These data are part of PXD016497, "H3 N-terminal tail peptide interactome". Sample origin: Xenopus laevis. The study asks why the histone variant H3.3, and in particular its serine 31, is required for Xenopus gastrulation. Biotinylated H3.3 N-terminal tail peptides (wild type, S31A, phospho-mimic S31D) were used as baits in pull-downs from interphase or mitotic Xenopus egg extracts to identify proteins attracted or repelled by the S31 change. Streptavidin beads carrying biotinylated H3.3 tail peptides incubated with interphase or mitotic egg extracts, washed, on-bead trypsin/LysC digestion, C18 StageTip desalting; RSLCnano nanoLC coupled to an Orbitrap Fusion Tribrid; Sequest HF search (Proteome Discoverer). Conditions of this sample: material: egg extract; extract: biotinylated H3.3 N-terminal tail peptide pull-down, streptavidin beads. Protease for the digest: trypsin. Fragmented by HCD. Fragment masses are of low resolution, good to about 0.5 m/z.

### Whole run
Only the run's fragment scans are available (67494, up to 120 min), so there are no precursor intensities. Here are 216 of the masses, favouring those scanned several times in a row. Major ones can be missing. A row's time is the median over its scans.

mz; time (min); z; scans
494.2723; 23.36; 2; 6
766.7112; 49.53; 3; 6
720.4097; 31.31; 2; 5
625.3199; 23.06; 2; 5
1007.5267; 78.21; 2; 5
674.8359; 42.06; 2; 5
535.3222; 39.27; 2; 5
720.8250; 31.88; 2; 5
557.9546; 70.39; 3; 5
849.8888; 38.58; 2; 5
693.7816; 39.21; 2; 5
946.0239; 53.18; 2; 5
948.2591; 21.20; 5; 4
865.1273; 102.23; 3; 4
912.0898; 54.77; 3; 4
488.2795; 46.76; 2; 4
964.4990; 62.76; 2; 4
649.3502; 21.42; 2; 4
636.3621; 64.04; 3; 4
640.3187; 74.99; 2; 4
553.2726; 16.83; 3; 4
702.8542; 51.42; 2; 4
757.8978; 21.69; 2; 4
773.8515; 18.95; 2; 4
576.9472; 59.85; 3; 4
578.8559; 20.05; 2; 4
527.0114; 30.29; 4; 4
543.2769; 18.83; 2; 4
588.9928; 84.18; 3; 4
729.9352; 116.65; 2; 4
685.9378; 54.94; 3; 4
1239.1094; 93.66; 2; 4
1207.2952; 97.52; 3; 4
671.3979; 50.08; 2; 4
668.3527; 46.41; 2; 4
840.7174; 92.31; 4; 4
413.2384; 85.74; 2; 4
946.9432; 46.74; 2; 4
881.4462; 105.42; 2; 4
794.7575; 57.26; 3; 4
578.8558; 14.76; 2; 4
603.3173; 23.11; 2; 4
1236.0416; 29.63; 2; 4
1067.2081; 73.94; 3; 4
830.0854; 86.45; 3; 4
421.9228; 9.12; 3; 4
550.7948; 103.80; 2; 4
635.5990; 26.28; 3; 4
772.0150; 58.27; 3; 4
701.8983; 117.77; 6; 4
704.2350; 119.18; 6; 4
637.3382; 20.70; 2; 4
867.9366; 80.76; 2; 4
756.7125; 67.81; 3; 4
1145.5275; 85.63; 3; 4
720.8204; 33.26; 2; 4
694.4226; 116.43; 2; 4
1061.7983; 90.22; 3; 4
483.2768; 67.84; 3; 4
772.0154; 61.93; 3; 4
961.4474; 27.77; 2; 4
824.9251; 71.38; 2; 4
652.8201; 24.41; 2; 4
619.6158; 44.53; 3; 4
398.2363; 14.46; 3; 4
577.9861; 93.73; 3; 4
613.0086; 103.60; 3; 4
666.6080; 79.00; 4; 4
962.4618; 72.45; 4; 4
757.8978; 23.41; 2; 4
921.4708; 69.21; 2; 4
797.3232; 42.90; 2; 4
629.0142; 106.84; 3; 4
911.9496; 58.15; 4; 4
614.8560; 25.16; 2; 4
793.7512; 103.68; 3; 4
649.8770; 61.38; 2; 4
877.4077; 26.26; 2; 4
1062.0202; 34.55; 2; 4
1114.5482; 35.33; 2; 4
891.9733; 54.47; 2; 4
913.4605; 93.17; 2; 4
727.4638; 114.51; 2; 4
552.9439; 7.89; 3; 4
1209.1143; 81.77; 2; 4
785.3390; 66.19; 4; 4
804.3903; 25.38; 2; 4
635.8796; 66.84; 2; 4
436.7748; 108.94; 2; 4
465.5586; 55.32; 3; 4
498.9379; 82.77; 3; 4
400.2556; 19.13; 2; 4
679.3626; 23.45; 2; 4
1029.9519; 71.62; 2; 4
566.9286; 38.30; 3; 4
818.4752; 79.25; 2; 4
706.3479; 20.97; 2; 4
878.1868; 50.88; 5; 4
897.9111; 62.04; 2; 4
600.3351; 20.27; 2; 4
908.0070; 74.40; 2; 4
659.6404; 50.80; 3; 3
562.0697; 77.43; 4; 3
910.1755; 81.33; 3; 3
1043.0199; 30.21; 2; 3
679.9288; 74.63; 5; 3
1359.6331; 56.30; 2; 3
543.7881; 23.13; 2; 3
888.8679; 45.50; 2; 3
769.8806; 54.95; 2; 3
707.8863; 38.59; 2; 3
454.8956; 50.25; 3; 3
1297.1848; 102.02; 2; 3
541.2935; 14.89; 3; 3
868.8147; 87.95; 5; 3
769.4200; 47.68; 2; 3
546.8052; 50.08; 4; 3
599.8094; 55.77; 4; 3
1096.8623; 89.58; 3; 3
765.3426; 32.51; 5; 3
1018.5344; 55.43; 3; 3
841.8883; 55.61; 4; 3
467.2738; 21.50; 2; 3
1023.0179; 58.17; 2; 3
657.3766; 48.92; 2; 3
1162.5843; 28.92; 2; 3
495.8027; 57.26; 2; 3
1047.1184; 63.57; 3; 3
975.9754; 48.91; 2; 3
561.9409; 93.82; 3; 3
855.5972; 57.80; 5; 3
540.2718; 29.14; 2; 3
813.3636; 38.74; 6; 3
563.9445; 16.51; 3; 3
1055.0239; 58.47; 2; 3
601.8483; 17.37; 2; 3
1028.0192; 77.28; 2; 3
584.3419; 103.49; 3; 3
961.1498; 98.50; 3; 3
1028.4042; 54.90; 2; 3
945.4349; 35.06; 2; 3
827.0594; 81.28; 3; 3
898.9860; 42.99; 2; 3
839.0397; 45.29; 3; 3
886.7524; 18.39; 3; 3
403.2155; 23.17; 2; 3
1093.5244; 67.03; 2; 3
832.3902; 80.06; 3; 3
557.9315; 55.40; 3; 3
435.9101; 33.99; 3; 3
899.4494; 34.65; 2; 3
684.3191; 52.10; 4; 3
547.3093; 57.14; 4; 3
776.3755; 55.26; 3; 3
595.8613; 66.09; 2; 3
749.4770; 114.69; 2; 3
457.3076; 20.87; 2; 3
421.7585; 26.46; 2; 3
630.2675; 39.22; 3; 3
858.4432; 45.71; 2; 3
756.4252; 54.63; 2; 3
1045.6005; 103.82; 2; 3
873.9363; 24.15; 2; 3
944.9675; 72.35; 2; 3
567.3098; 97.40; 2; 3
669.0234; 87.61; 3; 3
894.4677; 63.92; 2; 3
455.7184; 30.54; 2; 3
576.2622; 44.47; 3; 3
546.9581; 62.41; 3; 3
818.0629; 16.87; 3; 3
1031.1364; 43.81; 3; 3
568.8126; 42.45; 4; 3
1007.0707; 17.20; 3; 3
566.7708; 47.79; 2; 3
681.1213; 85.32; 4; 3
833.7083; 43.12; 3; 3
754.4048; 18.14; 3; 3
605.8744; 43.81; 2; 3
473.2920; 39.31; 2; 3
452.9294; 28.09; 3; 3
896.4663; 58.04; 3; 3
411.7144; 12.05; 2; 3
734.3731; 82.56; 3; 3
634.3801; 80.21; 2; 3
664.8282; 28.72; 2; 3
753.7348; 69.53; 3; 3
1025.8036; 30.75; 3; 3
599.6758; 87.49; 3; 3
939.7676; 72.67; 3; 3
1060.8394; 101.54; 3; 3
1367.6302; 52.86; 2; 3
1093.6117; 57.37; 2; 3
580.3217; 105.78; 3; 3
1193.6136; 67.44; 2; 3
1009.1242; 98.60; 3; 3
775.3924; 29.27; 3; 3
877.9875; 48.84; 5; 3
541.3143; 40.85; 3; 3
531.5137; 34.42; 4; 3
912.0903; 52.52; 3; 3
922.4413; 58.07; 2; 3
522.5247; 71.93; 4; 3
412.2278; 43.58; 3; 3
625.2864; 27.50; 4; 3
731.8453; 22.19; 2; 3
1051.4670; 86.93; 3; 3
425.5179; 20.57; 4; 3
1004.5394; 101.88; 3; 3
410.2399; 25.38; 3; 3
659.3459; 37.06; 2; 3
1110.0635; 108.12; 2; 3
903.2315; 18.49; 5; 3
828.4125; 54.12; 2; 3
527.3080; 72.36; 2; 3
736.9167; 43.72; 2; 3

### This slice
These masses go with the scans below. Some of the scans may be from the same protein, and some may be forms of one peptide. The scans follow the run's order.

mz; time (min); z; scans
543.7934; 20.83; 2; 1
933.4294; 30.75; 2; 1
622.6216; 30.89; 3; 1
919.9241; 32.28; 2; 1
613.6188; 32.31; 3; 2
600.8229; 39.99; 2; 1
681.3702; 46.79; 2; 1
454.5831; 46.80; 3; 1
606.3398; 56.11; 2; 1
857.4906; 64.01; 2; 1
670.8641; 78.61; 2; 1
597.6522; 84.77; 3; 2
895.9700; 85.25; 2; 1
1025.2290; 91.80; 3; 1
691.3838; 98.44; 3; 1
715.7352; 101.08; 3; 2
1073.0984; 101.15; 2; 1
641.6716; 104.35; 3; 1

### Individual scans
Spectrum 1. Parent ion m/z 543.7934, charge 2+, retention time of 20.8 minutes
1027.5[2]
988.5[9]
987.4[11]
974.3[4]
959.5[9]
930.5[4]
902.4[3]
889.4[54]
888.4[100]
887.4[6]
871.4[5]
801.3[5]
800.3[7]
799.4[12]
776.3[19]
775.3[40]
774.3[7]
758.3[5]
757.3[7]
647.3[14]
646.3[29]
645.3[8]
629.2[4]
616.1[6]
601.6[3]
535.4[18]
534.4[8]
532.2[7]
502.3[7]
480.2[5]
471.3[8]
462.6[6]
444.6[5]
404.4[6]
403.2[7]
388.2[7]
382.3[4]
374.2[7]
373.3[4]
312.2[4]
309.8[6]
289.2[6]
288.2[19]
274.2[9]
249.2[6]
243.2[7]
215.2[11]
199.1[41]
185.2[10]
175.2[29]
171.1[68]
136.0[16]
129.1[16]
Interpreted peaks:
y1 +R	175.2
y2 +V	274.2
y3 +E	403.2
y4 +E	532.2
y5 +N	646.3
y6 +E	775.3
y6(2+)	388.2
y7 +L	888.4
y8 +V	987.4
b2 +VV	199.1
b3 +L	312.2
y5-NH3	629.2
y6-H2O	757.3
y7-NH3	871.4
a2	171.1
y5+i	647.3
y6+i	776.3
y7+i	889.4
y8+i	988.5
Peptide candidates:
1) VVLENEEVR, probability 99%
Source protein: Coatomer subunit gamma (copg1.S, A0A974HM99)

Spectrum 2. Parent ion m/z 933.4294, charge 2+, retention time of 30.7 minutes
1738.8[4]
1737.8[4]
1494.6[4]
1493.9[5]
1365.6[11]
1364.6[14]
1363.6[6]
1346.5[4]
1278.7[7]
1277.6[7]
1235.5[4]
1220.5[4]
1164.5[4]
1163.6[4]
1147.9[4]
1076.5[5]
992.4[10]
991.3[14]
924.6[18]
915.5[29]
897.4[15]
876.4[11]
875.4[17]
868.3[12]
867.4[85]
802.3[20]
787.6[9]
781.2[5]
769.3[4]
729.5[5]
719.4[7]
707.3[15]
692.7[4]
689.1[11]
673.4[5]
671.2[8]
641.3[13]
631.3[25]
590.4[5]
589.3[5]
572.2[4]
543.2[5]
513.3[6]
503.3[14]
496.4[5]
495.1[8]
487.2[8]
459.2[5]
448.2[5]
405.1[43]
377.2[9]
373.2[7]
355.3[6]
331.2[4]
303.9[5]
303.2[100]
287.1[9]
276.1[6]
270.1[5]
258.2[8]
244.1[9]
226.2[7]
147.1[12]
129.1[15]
Interpreted peaks:
y1 +K	147.1
y2 +E	276.1
y4 +NL	503.3
y5 +Q	631.3
y7 +PF	875.4
y8(2+) +N	495.1
y9 +S	1076.5
y10 +S	1163.6
y11 +G	1220.5
y12 +G	1277.6
y13 +S	1364.6
y16 +DEE	1737.8
b2 +KD	244.1
b3 +E	373.2
b5 +ES	589.3
b10	991.3
b12 +PF	1235.5
b13 +Q	1363.6
y1-H2O	129.1
y2-H2O	258.2
b2-H2O	226.2
b5-NH3	572.2
p-H2O(2+)	924.6
y7+i	876.4
b10+i	992.4
y12+i	1278.7
y13+i	1365.6
y16+i	1738.8
Peptide candidates:
1) KDEESGGSSNPFQNLEK, probability 99%
Source protein: Coatomer subunit gamma (copg1.S, A0A974HM99)

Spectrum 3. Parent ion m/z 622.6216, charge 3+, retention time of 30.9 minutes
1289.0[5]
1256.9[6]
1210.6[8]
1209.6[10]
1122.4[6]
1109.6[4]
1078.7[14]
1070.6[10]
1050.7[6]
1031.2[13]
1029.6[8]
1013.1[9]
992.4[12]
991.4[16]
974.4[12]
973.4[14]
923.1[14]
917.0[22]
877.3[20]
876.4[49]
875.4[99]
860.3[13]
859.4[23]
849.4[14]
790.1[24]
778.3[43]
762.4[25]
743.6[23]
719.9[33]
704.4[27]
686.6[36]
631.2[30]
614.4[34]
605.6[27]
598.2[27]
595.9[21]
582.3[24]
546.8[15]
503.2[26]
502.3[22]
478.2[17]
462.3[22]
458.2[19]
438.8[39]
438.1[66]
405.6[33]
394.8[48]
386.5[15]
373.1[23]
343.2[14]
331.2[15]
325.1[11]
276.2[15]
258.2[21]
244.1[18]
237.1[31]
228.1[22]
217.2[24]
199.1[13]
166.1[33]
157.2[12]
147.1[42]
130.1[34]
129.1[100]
The same neutral mass as scan 2, at another charge and at about the same time. Recurring here: that scan's b2, b3, b10, y1, y2, y4, y5 and y7.
Interpreted peaks:
y1 +K	147.1
y2 +E	276.2
y4 +NL	503.2
y5 +Q	631.2
y6 +F	778.3
y7 +P	875.4
y7(2+)	438.1
y10(2+) +SSN	582.3
b2 +KD	244.1
b3 +E	373.1
b4 +E	502.3
b8	790.1
b10 +SN	991.4
y7+i	876.4
b10+i	992.4
Peptide candidates:
1) KDEESGGSSNPFQNLEK, probability 99%
Source protein: Coatomer subunit gamma (copg1.S, A0A974HM99)

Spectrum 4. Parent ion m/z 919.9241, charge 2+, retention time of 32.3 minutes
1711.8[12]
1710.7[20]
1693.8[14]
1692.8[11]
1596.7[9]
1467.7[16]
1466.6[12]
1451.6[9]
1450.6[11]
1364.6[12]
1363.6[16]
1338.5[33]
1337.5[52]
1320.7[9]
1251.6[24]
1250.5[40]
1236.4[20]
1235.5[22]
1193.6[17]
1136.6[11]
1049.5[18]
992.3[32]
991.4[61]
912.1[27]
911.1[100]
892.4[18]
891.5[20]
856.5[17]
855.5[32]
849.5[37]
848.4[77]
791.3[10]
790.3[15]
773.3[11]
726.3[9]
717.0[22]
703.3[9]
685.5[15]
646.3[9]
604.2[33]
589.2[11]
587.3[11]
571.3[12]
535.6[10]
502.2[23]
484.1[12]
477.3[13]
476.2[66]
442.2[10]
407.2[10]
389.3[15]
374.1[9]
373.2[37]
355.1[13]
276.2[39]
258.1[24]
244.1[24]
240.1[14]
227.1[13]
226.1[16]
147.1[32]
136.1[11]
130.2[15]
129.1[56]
Interpreted peaks:
y1 +K	147.1
y2 +E	276.2
y3 +L	389.3
y4 +S	476.2
y5 +Q	604.2
y7 +PF	848.4
y9 +SN	1049.5
y10 +S	1136.6
y11 +G	1193.6
y12 +G	1250.5
y13 +S	1337.5
y14 +E	1466.6
y16 +DE	1710.7
b2 +KD	244.1
b3 +E	373.2
b4 +E	502.2
b5 +S	589.2
b6 +G	646.3
b7 +G	703.3
b8 +S	790.3
b10 +SN	991.4
b12 +PF	1235.5
b13 +Q	1363.6
b14 +S	1450.6
b16 +LE	1692.8
y1-H2O	129.1
y2-H2O	258.1
y5-NH3	587.3
y16-NH3	1693.8
b2-H2O	226.1
b3-H2O	355.1
b4-H2O	484.1
b5-H2O	571.3
b8-NH3	773.3
p-H2O(2+)	911.1
b3+i	374.1
y4+i	477.3
y7+i	849.5
b10+i	992.3
b12+i	1236.4
y12+i	1251.6
y13+i	1338.5
b13+i	1364.6
b14+i	1451.6
y16+i	1711.8
Peptide candidates:
1) KDEESGGSSNPFQSLEK, probability 99%
Source protein: a variant or close relative of Coatomer subunit gamma (copg1.S, A0A974HM99)

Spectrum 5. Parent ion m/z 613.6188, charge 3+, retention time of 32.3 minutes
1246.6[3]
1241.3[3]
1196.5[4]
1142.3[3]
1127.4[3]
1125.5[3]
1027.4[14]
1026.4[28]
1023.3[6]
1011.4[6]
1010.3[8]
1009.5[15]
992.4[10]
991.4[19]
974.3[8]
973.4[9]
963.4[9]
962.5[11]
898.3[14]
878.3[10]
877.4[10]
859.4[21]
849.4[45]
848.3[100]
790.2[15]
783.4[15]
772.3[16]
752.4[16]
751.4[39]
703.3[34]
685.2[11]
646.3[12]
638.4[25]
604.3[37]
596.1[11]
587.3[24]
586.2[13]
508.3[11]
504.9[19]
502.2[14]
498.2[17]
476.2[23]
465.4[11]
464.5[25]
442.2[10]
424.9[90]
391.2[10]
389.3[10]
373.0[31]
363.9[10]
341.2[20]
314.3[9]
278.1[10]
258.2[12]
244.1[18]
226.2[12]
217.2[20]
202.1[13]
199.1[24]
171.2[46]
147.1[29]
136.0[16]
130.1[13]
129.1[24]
The same neutral mass as scan 4, at another charge and at about the same time. Recurring here: scan 4's b7, b8, b10, y1, y3, y4, y5 and y7.
Interpreted peaks:
y1 +K	147.1
y3 +LE	389.3
y4 +S	476.2
y5 +Q	604.3
y6 +F	751.4
y7 +P	848.3
y7(2+)	424.9
y8 +N	962.5
b2 +KD	244.1
b3 +E	373.0
b4 +E	502.2
b6 +SG	646.3
b7 +G	703.3
b8 +S	790.2
b9 +S	877.4
b10 +N	991.4
y1-H2O	129.1
y5-H2O	586.2
y5-NH3	587.3
b2-H2O	226.2
b7-H2O	685.2
b8-H2O	772.3
b9-H2O	859.4
y6+i	752.4
y7+i	849.4
b10+i	992.4
Peptide candidates:
1) KDEESGGSSNPFQSLEK, probability 99%
Source protein: a variant or close relative of Coatomer subunit gamma (copg1.S, A0A974HM99)

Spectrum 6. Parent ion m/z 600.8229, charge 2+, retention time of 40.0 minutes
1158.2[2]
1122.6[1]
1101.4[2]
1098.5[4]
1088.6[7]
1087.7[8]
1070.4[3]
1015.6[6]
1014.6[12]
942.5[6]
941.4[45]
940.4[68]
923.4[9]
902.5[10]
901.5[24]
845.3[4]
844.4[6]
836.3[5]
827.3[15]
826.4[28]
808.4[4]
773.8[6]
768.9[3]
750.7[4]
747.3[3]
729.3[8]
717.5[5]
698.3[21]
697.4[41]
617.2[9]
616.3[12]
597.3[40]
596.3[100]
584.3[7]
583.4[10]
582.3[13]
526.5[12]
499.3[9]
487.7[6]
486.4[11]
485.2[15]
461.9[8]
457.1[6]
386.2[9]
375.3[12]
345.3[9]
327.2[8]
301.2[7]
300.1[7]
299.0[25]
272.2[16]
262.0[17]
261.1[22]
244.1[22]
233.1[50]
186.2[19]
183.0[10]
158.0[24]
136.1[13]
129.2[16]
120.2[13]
Interpreted peaks:
y2 +PR	272.2
y3 +N	386.2
y4 +I	499.3
y5 +P	596.3
y5(2+)	299.0
y6 +T	697.4
y7 +E	826.4
y8 +N	940.4
y9 +F	1087.7
b2 +LF	261.1
b3 +N	375.3
y1-NH3	158.0
y7-H2O	808.4
y8-NH3	923.4
y8-H2O(2+)	461.9
a2	233.1
a8	901.5
Imm-F	120.2
y5+i	597.3
y6+i	698.3
y7+i	827.3
y8+i	941.4
Peptide candidates:
1) LFNETPINPR, probability 99%
Source protein: Coatomer subunit gamma (copg1.S, A0A974HM99)

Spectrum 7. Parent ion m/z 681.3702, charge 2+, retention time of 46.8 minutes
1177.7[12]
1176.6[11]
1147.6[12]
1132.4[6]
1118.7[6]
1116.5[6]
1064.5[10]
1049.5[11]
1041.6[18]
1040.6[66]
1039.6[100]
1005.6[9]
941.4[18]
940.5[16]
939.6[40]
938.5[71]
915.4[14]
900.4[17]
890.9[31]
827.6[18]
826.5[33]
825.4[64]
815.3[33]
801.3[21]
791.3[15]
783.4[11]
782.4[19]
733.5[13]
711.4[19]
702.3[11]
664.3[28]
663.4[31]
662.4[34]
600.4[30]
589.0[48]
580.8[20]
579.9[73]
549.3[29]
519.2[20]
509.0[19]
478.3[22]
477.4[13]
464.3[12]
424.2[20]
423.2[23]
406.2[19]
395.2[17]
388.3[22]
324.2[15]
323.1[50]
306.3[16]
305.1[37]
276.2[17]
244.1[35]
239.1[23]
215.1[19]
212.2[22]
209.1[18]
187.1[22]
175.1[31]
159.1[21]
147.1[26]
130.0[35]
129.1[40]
Interpreted peaks:
y1 +R	175.1
y4 +GVF	478.3
y5 +A	549.3
y6 +L	662.4
y7 +Y	825.4
y8 +L	938.5
y9 +T	1039.6
y10 +H	1176.6
y10(2+)	589.0
b3 +NAH	323.1
b4 +T	424.2
b9	941.4
b3-H2O	305.1
b4-H2O	406.2
b5-H2O	519.2
y7+i	826.5
y8+i	939.6
Peptide candidates:
1) NAHTLYLAGVFR, probability 99%
Source protein: Coatomer subunit gamma (copg1.S, A0A974HM99)

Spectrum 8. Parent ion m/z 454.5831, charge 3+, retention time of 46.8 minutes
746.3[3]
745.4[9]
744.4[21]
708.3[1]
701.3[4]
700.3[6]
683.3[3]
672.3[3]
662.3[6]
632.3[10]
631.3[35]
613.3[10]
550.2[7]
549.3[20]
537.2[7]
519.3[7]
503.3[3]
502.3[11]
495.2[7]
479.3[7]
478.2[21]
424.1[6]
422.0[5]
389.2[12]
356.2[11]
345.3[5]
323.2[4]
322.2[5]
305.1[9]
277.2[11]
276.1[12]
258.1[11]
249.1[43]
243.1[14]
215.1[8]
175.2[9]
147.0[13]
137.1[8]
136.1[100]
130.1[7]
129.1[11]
Same neutral mass as scan 7, at another charge and at about the same time. Shared peaks include scan 7's b4, y1, y4, y5 and y6.
Interpreted peaks:
y1 +R	175.2
y2 +F	322.2
y4 +GV	478.2
y5 +A	549.3
y6 +L	662.3
b4	424.1
b5 +L	537.2
b6 +Y	700.3
b5-H2O	519.3
b6-NH3	683.3
b3-H2O or y2-NH3	305.1
Imm-Y	136.1
y4+i	479.3
y5+i	550.2
Peptide candidates:
1) NAHTLYLAGVFR, probability 99%
Source protein: Coatomer subunit gamma (copg1.S, A0A974HM99)

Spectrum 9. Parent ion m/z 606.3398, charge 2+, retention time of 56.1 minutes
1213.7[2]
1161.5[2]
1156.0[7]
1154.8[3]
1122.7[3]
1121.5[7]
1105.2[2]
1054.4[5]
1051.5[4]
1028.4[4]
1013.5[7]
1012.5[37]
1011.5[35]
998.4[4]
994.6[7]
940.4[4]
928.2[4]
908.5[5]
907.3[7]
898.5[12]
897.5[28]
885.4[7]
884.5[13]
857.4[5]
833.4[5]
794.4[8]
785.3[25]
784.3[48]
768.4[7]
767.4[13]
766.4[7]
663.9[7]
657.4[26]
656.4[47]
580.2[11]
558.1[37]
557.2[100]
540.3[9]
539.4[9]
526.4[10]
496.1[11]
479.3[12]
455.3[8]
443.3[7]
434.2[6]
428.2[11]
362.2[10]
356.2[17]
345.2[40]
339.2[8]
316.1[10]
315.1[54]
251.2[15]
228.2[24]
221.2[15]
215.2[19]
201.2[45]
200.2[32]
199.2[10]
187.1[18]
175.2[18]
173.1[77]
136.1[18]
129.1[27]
Interpreted peaks:
y1 +R	175.2
y3 +LG	345.2
y5 +PD	557.2
y6 +V	656.4
y7 +Q	784.3
y8 +L	897.5
y9 +N	1011.5
b2 +TV	201.2
b3 +N	315.1
b4 +L	428.2
y2-NH3	215.2
y4-NH3	443.3
y5-NH3	540.3
y7-H2O	766.4
y7-NH3	767.4
y9-NH3	994.6
a2	173.1
y5+i	558.1
y6+i	657.4
y7-NH3+i	768.4
y7+i	785.3
y8+i	898.5
Peptide candidates:
1) TVNLQVPDLGR, probability 99%
Source protein: tRNA (adenine(58)-N(1))-methyltransferase catalytic subunit TRMT61A (trmt61a.L, Q8AVK7)

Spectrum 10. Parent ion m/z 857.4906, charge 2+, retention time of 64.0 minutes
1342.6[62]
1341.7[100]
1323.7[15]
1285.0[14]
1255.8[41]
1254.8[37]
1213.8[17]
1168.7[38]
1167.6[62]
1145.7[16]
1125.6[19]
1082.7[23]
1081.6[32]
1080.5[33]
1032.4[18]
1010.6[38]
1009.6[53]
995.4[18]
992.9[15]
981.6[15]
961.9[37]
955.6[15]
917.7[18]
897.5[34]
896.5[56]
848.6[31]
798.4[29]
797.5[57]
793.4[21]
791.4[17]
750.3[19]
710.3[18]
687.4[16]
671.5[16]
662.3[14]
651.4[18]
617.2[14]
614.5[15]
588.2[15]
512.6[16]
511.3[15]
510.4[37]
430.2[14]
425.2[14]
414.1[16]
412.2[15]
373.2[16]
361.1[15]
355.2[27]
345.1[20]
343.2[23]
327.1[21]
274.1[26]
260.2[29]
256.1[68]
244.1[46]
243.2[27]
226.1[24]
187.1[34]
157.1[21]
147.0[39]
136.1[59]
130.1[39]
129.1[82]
Interpreted peaks:
y1 +K	147.0
y2 +L	260.2
y4 +HL	510.4
y6 +SL	710.3
y7 +S	797.5
y8 +V	896.5
y9 +L	1009.6
y10 +A	1080.5
y11 +S	1167.6
y12 +S	1254.8
y13 +S	1341.7
b2 +VS	187.1
b3 +S	274.1
y1-H2O	129.1
y2-NH3	243.2
b3-H2O	256.1
b4-H2O	355.2
b7-NH3	617.2
b8-H2O	687.4
a4	345.1
b4 or y3	373.2
y13-H2O(2+) or b14-H2O(2+)	662.3
y13(2+) or b14(2+)	671.5
b14-H2O or y13-H2O	1323.7
p-H2O(2+)	848.6
y4+i	511.3
y7+i	798.4
y8+i	897.5
y9+i	1010.6
y11+i	1168.7
y13+i	1342.6
Peptide candidates:
1) VSSVSSSALVSSLHLLK, probability 99%
Source protein: Coatomer subunit gamma (copg1.S, A0A974HM99)

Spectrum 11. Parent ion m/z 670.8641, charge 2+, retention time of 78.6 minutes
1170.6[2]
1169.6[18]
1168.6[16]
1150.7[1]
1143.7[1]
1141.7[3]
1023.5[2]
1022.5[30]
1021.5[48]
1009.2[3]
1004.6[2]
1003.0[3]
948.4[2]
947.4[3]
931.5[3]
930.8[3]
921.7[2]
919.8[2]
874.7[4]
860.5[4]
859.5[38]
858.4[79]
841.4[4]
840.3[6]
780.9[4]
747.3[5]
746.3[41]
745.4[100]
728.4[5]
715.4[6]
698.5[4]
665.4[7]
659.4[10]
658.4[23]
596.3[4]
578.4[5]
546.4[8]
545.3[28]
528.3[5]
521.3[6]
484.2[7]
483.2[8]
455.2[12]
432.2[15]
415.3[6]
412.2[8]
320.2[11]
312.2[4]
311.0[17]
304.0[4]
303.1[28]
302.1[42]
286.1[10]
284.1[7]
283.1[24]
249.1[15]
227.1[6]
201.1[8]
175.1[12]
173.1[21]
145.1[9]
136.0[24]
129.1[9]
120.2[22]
Interpreted peaks:
y1 +R	175.1
y3 +EQ	432.2
y4 +L	545.3
y5 +I	658.4
y6 +S	745.4
y7 +L	858.4
y8 +Y	1021.5
y9 +F	1168.6
b2 +AT	173.1
b3 +F	320.2
b4 +Y	483.2
b5 +L	596.3
y2-NH3	286.1
y3-NH3	415.3
y4-NH3	528.3
y6-NH3	728.4
y8-NH3	1004.6
y9-H2O	1150.7
b3-H2O	302.1
b5-H2O	578.4
b6-H2O	665.4
a2	145.1
a4	455.2
Imm-F	120.2
Imm-Y	136.0
y4+i	546.4
y5+i	659.4
y6+i	746.3
y7+i	859.5
y8+i	1022.5
Peptide candidates:
1) ATFYLSILEQR, probability 99%
Source protein: Coatomer subunit gamma (copg1.S, A0A974HM99)

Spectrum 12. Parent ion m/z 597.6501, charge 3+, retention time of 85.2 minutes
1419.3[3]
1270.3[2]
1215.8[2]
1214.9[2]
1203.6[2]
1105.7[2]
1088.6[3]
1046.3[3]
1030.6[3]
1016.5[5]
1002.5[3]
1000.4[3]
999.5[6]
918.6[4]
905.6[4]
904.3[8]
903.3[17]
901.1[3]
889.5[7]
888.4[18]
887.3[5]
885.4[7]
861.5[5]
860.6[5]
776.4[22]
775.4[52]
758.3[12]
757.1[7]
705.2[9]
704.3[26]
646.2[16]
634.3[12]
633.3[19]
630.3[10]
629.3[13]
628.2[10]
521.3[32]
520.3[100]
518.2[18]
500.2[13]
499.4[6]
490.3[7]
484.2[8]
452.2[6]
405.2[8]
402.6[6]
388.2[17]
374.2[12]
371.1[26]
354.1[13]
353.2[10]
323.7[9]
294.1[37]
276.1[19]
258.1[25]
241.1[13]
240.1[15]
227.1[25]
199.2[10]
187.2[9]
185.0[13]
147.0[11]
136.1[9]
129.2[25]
Interpreted peaks:
y1 +K	147.0
y2 +F	294.1
y4 +PE	520.3
y5 +I	633.3
y6 +A	704.3
y7 +A	775.4
y7(2+)	388.2
y8 +L	888.4
b2 +QE	258.1
b3 +I	371.1
b4 +F	518.2
b5 +Q	646.2
b5(2+)	323.7
b7 +EQ	903.3
b7(2+)	452.2
y2-H2O	276.1
y3-H2O	405.2
b2-H2O	240.1
b3-NH3	354.1
b5-H2O	628.2
b7-H2O	885.4
b5-NH3 or y11-NH3(2+)	629.3
y4+i	521.3
y6+i	705.2
y7+i	776.4
y8+i	889.5
b7+i	904.3
Peptide candidates:
1) QEIFQEQLAAIPEFK, probability 99%
Source protein: Coatomer subunit gamma (copg1.S, A0A974HM99)

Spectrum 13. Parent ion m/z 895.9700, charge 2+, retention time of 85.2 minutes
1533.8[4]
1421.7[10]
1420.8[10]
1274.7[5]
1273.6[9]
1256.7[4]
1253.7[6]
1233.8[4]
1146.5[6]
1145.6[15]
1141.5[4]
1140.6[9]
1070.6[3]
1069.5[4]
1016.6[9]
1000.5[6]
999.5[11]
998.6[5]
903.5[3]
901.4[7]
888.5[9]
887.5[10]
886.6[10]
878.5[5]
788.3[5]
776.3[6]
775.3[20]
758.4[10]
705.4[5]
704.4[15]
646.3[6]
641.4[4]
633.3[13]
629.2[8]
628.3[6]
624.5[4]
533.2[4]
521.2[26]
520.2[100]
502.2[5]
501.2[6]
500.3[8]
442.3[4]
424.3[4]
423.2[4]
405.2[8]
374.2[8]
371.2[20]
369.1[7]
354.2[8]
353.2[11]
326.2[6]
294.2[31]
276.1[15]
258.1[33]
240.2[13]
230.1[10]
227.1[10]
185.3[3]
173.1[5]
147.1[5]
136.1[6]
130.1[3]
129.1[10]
Same neutral mass as scan 12, at another charge and at about the same time. The peaks in common include that scan's b5, b7, y1, y2, y4, y5, y6 and y8.
Interpreted peaks:
y1 +K	147.1
y2 +F	294.2
y3 +E	423.2
y4 +P	520.2
y5 +I	633.3
y6 +A	704.4
y8 +LA	888.5
y9 +Q	1016.6
y10 +E	1145.6
y11 +Q	1273.6
y12 +F	1420.8
y13 +I	1533.8
b2 +QE	258.1
b3 +I	371.2
b5 +FQ	646.3
b7 +EQ	903.5
y1-H2O	129.1
y2-H2O	276.1
y3-H2O	405.2
y11-NH3	1256.7
b2-H2O	240.2
b3-H2O	353.2
b4-H2O	500.3
b5-H2O	628.3
b5-NH3	629.2
b9-H2O	1069.5
b10-H2O	1140.6
b11-H2O	1253.7
a2	230.1
b6-NH3 or y7-NH3	758.4
b6 or y7	775.3
b8-NH3 or y9-NH3	999.5
y4+i	521.2
y6+i	705.4
y10+i	1146.5
y11+i	1274.7
y12+i	1421.7
Peptide candidates:
1) QEIFQEQLAAIPEFK, probability 99%
Source protein: Coatomer subunit gamma (copg1.S, A0A974HM99)

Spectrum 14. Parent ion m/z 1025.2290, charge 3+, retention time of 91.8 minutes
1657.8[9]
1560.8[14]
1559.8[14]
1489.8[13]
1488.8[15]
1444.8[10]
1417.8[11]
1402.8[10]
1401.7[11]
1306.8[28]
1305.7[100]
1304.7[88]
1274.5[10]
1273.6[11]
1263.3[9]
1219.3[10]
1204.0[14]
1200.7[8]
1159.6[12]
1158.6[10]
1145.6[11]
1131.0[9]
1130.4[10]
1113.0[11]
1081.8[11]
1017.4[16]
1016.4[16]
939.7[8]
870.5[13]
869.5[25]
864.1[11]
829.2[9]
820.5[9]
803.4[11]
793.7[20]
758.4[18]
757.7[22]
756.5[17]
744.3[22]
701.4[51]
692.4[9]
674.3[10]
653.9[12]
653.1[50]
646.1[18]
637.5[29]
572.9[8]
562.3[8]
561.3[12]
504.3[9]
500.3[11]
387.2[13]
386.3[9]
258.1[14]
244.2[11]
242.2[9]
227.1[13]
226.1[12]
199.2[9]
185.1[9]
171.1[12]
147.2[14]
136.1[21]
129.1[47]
Interpreted peaks:
y1 +K	147.2
y4 +PLF	504.3
y5 +G	561.3
y6 +L	674.3
y7 +E	803.4
y11	1304.7
y11(2+)	653.1
y12 +I	1417.8
y13 +A	1488.8
y14 +A	1559.8
y20(2+)	1159.6
b2 +VV	199.2
b7	756.5
b8 +I	869.5
b9 +F	1016.4
b10(2+) +Q	572.9
b11 +E	1273.6
b11(2+)	637.5
b12 +Q	1401.7
b12(2+)	701.4
b14(2+) +LA	793.7
b15(2+) +A	829.2
b21(2+)	1200.7
y1-H2O	129.1
a2	171.1
a3	258.1
b13(2+) or b20(3+)	757.7
b8+i	870.5
b11+i	1274.5
b12+i	1402.8
y13+i	1489.8
y14+i	1560.8
Peptide candidates:
1) VVSGRQEIFQEQLAAIPEFKELGPLFK, probability 99%
Source protein: Coatomer subunit gamma (copg1.S, A0A974HM99)

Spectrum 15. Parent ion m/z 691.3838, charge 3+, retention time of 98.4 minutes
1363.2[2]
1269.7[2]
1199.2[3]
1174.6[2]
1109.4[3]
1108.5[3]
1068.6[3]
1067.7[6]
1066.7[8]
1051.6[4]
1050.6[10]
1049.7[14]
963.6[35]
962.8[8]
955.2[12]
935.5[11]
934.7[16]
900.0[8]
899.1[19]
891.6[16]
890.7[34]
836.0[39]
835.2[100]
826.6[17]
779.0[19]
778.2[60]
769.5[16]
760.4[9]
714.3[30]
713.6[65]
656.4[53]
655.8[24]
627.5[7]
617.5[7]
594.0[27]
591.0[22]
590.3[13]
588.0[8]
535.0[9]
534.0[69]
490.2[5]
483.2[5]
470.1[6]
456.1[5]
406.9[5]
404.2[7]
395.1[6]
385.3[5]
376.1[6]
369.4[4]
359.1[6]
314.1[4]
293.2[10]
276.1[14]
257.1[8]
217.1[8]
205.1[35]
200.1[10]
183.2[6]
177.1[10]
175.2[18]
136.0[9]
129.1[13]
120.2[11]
Interpreted peaks:
y1 +R	175.2
y5	656.4
y6 +L	769.5
y6(2+)	385.3
y9 +PSI	1066.7
y9(2+)	534.0
y10(2+) +L	590.3
y11(2+) +M	655.8
y12(2+) +D	713.6
y13(2+) +E	778.2
y14(2+) +N	835.2
y15(2+) +Q	899.1
y16(2+) +A	934.7
y17(2+) +G	962.8
b2 +FG	205.1
b3 +A	276.1
b4 +Q	404.2
y2-NH3	314.1
y9-NH3	1049.7
a2	177.1
a5	490.2
y9-NH3+i	1050.6
y9+i	1067.7
Peptide candidates:
1) FGAQNEDMLPSILVLLRR, probability 99%
Source protein: Coatomer subunit gamma (copg1.S, A0A974HM99)

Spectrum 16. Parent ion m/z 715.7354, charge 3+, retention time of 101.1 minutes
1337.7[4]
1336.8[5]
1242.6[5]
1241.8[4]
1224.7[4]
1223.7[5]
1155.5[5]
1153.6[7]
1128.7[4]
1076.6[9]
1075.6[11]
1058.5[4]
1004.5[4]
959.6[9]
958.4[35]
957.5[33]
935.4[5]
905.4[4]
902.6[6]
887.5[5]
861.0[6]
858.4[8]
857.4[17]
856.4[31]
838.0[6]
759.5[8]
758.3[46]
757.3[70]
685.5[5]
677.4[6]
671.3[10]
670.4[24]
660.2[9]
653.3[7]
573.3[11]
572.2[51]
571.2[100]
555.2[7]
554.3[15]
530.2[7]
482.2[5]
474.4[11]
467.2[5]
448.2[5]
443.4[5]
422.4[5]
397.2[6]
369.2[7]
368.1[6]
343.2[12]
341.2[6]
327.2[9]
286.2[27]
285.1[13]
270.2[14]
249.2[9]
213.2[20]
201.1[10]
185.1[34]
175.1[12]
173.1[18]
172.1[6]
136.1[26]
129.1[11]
Interpreted peaks:
y1 +R	175.1
y4 +GLE	474.4
y5 +P	571.2
y6 +V	670.4
y7 +S	757.3
y8 +V	856.4
y9 +T	957.5
y12 +NGL	1241.8
b2 +VL	213.2
b3 +N	327.2
b10	1075.6
y5-NH3	554.3
y6-NH3	653.3
y12-H2O	1223.7
y13-H2O	1336.8
b4-NH3	397.2
b6-H2O	660.2
b8-NH3	887.5
b10-NH3	1058.5
a2	185.1
y2-H2O or y5(2+)	286.2
Imm-Y	136.1
y5-NH3+i	555.2
y6+i	671.3
y8+i	857.4
b10+i	1076.6
y13-H2O+i	1337.7
Peptide candidates:
1) VLNSTYIINGLTVSVPGLER, probability 50%
2) VLNSTYILNGLTVSVPGLER, probability 50%
Source protein: Coatomer subunit gamma (copg1.S, A0A974HM99)

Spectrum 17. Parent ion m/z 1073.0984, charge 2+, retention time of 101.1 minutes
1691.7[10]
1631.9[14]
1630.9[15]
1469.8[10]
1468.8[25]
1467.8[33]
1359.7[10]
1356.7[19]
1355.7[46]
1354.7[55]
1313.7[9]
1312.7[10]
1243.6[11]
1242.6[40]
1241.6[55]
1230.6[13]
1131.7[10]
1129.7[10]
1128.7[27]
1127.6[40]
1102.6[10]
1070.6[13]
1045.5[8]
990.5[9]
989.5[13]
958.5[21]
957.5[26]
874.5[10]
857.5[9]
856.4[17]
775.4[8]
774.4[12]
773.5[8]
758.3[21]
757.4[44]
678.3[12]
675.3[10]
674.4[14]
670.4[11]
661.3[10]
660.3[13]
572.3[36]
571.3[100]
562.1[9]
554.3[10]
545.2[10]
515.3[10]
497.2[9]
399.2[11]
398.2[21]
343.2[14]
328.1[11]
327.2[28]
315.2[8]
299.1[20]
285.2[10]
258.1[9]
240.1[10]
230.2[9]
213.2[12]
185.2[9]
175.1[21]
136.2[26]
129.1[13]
Interpreted peaks:
y1 +R	175.1
y5	571.3
y6 +V	670.4
y7 +S	757.4
y8 +V	856.4
y9 +T	957.5
y10 +L	1070.6
y11 +G	1127.6
y12 +N	1241.6
y13 +I	1354.7
y14 +I	1467.8
y15 +Y	1630.9
b2 +VL	213.2
b3 +N	327.2
b5 +ST	515.3
b6 +Y	678.3
y5-NH3	554.3
b5-H2O	497.2
b6-H2O	660.3
b7-H2O	773.5
b7-NH3	774.4
a2	185.2
a3	299.1
Imm-Y	136.2
y5+i	572.3
y7+i	758.3
b7-NH3+i	775.4
y8+i	857.5
y11+i	1128.7
y12+i	1242.6
y13+i	1355.7
y14+i	1468.8
y15+i	1631.9
Peptide candidates:
1) VLNSTYIINGLTVSVPGLER, probability 50%
2) VLNSTYILNGLTVSVPGLER, probability 50%
Source protein: Coatomer subunit gamma (copg1.S, A0A974HM99)

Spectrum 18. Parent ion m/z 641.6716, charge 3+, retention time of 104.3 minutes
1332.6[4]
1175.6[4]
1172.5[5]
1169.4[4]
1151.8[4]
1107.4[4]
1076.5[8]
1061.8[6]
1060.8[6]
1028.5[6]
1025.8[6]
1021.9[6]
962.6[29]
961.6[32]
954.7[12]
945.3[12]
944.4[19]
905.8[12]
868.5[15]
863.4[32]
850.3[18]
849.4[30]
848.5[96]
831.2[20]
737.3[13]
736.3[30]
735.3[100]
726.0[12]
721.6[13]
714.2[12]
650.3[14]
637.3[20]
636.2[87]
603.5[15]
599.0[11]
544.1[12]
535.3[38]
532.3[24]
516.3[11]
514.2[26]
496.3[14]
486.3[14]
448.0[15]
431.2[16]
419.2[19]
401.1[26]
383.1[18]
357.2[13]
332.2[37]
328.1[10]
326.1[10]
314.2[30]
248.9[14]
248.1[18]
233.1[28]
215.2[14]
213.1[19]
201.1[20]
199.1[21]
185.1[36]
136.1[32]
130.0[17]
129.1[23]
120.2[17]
Interpreted peaks:
y2 +TK	248.1
y5 +SSL	535.3
y6 +T	636.2
y7 +V	735.3
y8 +I	848.5
y9 +I	961.6
y10 +V	1060.8
y11 +D	1175.6
b3 +EMA	332.2
b4 +S	419.2
b5 +I	532.3
b8 +SED	863.4
y1-H2O	129.1
b3-H2O	314.2
b4-H2O	401.1
b5-H2O	514.2
a2	233.1
b9-H2O or y9-NH3	944.4
y6+i	637.3
y7+i	736.3
y8+i	849.4
Peptide candidates:
1) EMASISEDVIIVTSSLTK, probability 99%
Source protein: Coatomer subunit gamma (copg1.S, A0A974HM99)

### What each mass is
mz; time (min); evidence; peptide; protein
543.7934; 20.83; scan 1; VVLENEEVR; copg1.S
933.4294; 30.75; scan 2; KDEESGGSSNPFQNLEK; copg1.S
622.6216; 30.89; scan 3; KDEESGGSSNPFQNLEK; copg1.S
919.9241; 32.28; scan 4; KDEESGGSSNPFQSLEK; a variant or close relative of copg1.S
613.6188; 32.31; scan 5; KDEESGGSSNPFQSLEK; a variant or close relative of copg1.S
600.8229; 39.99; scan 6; LFNETPINPR; copg1.S
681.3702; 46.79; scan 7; NAHTLYLAGVFR; copg1.S
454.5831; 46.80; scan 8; NAHTLYLAGVFR; copg1.S
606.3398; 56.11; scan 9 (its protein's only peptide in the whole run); TVNLQVPDLGR; trmt61a.L (rests on one peptide)
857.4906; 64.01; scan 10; VSSVSSSALVSSLHLLK; copg1.S
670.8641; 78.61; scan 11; ATFYLSILEQR; copg1.S
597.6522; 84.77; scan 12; QEIFQEQLAAIPEFK; copg1.S
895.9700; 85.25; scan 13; QEIFQEQLAAIPEFK; copg1.S
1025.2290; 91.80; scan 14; VVSGRQEIFQEQLAAIPEFKELGPLFK; copg1.S
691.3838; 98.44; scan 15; FGAQNEDMLPSILVLLRR; copg1.S
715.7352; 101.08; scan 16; VLNSTYIINGLTVSVPGLER (I or L uncertain); copg1.S
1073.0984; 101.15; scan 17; VLNSTYIINGLTVSVPGLER (I or L uncertain); copg1.S
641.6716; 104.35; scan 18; EMASISEDVIIVTSSLTK; copg1.S

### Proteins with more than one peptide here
- Scans 1, 2, 3, 4, 5, 6, 7, 8, 10, 11, 12, 13, 14, 15, 16, 17 and 18: 12 peptides of Coatomer subunit gamma (copg1.S, A0A974HM99) or of its close relatives.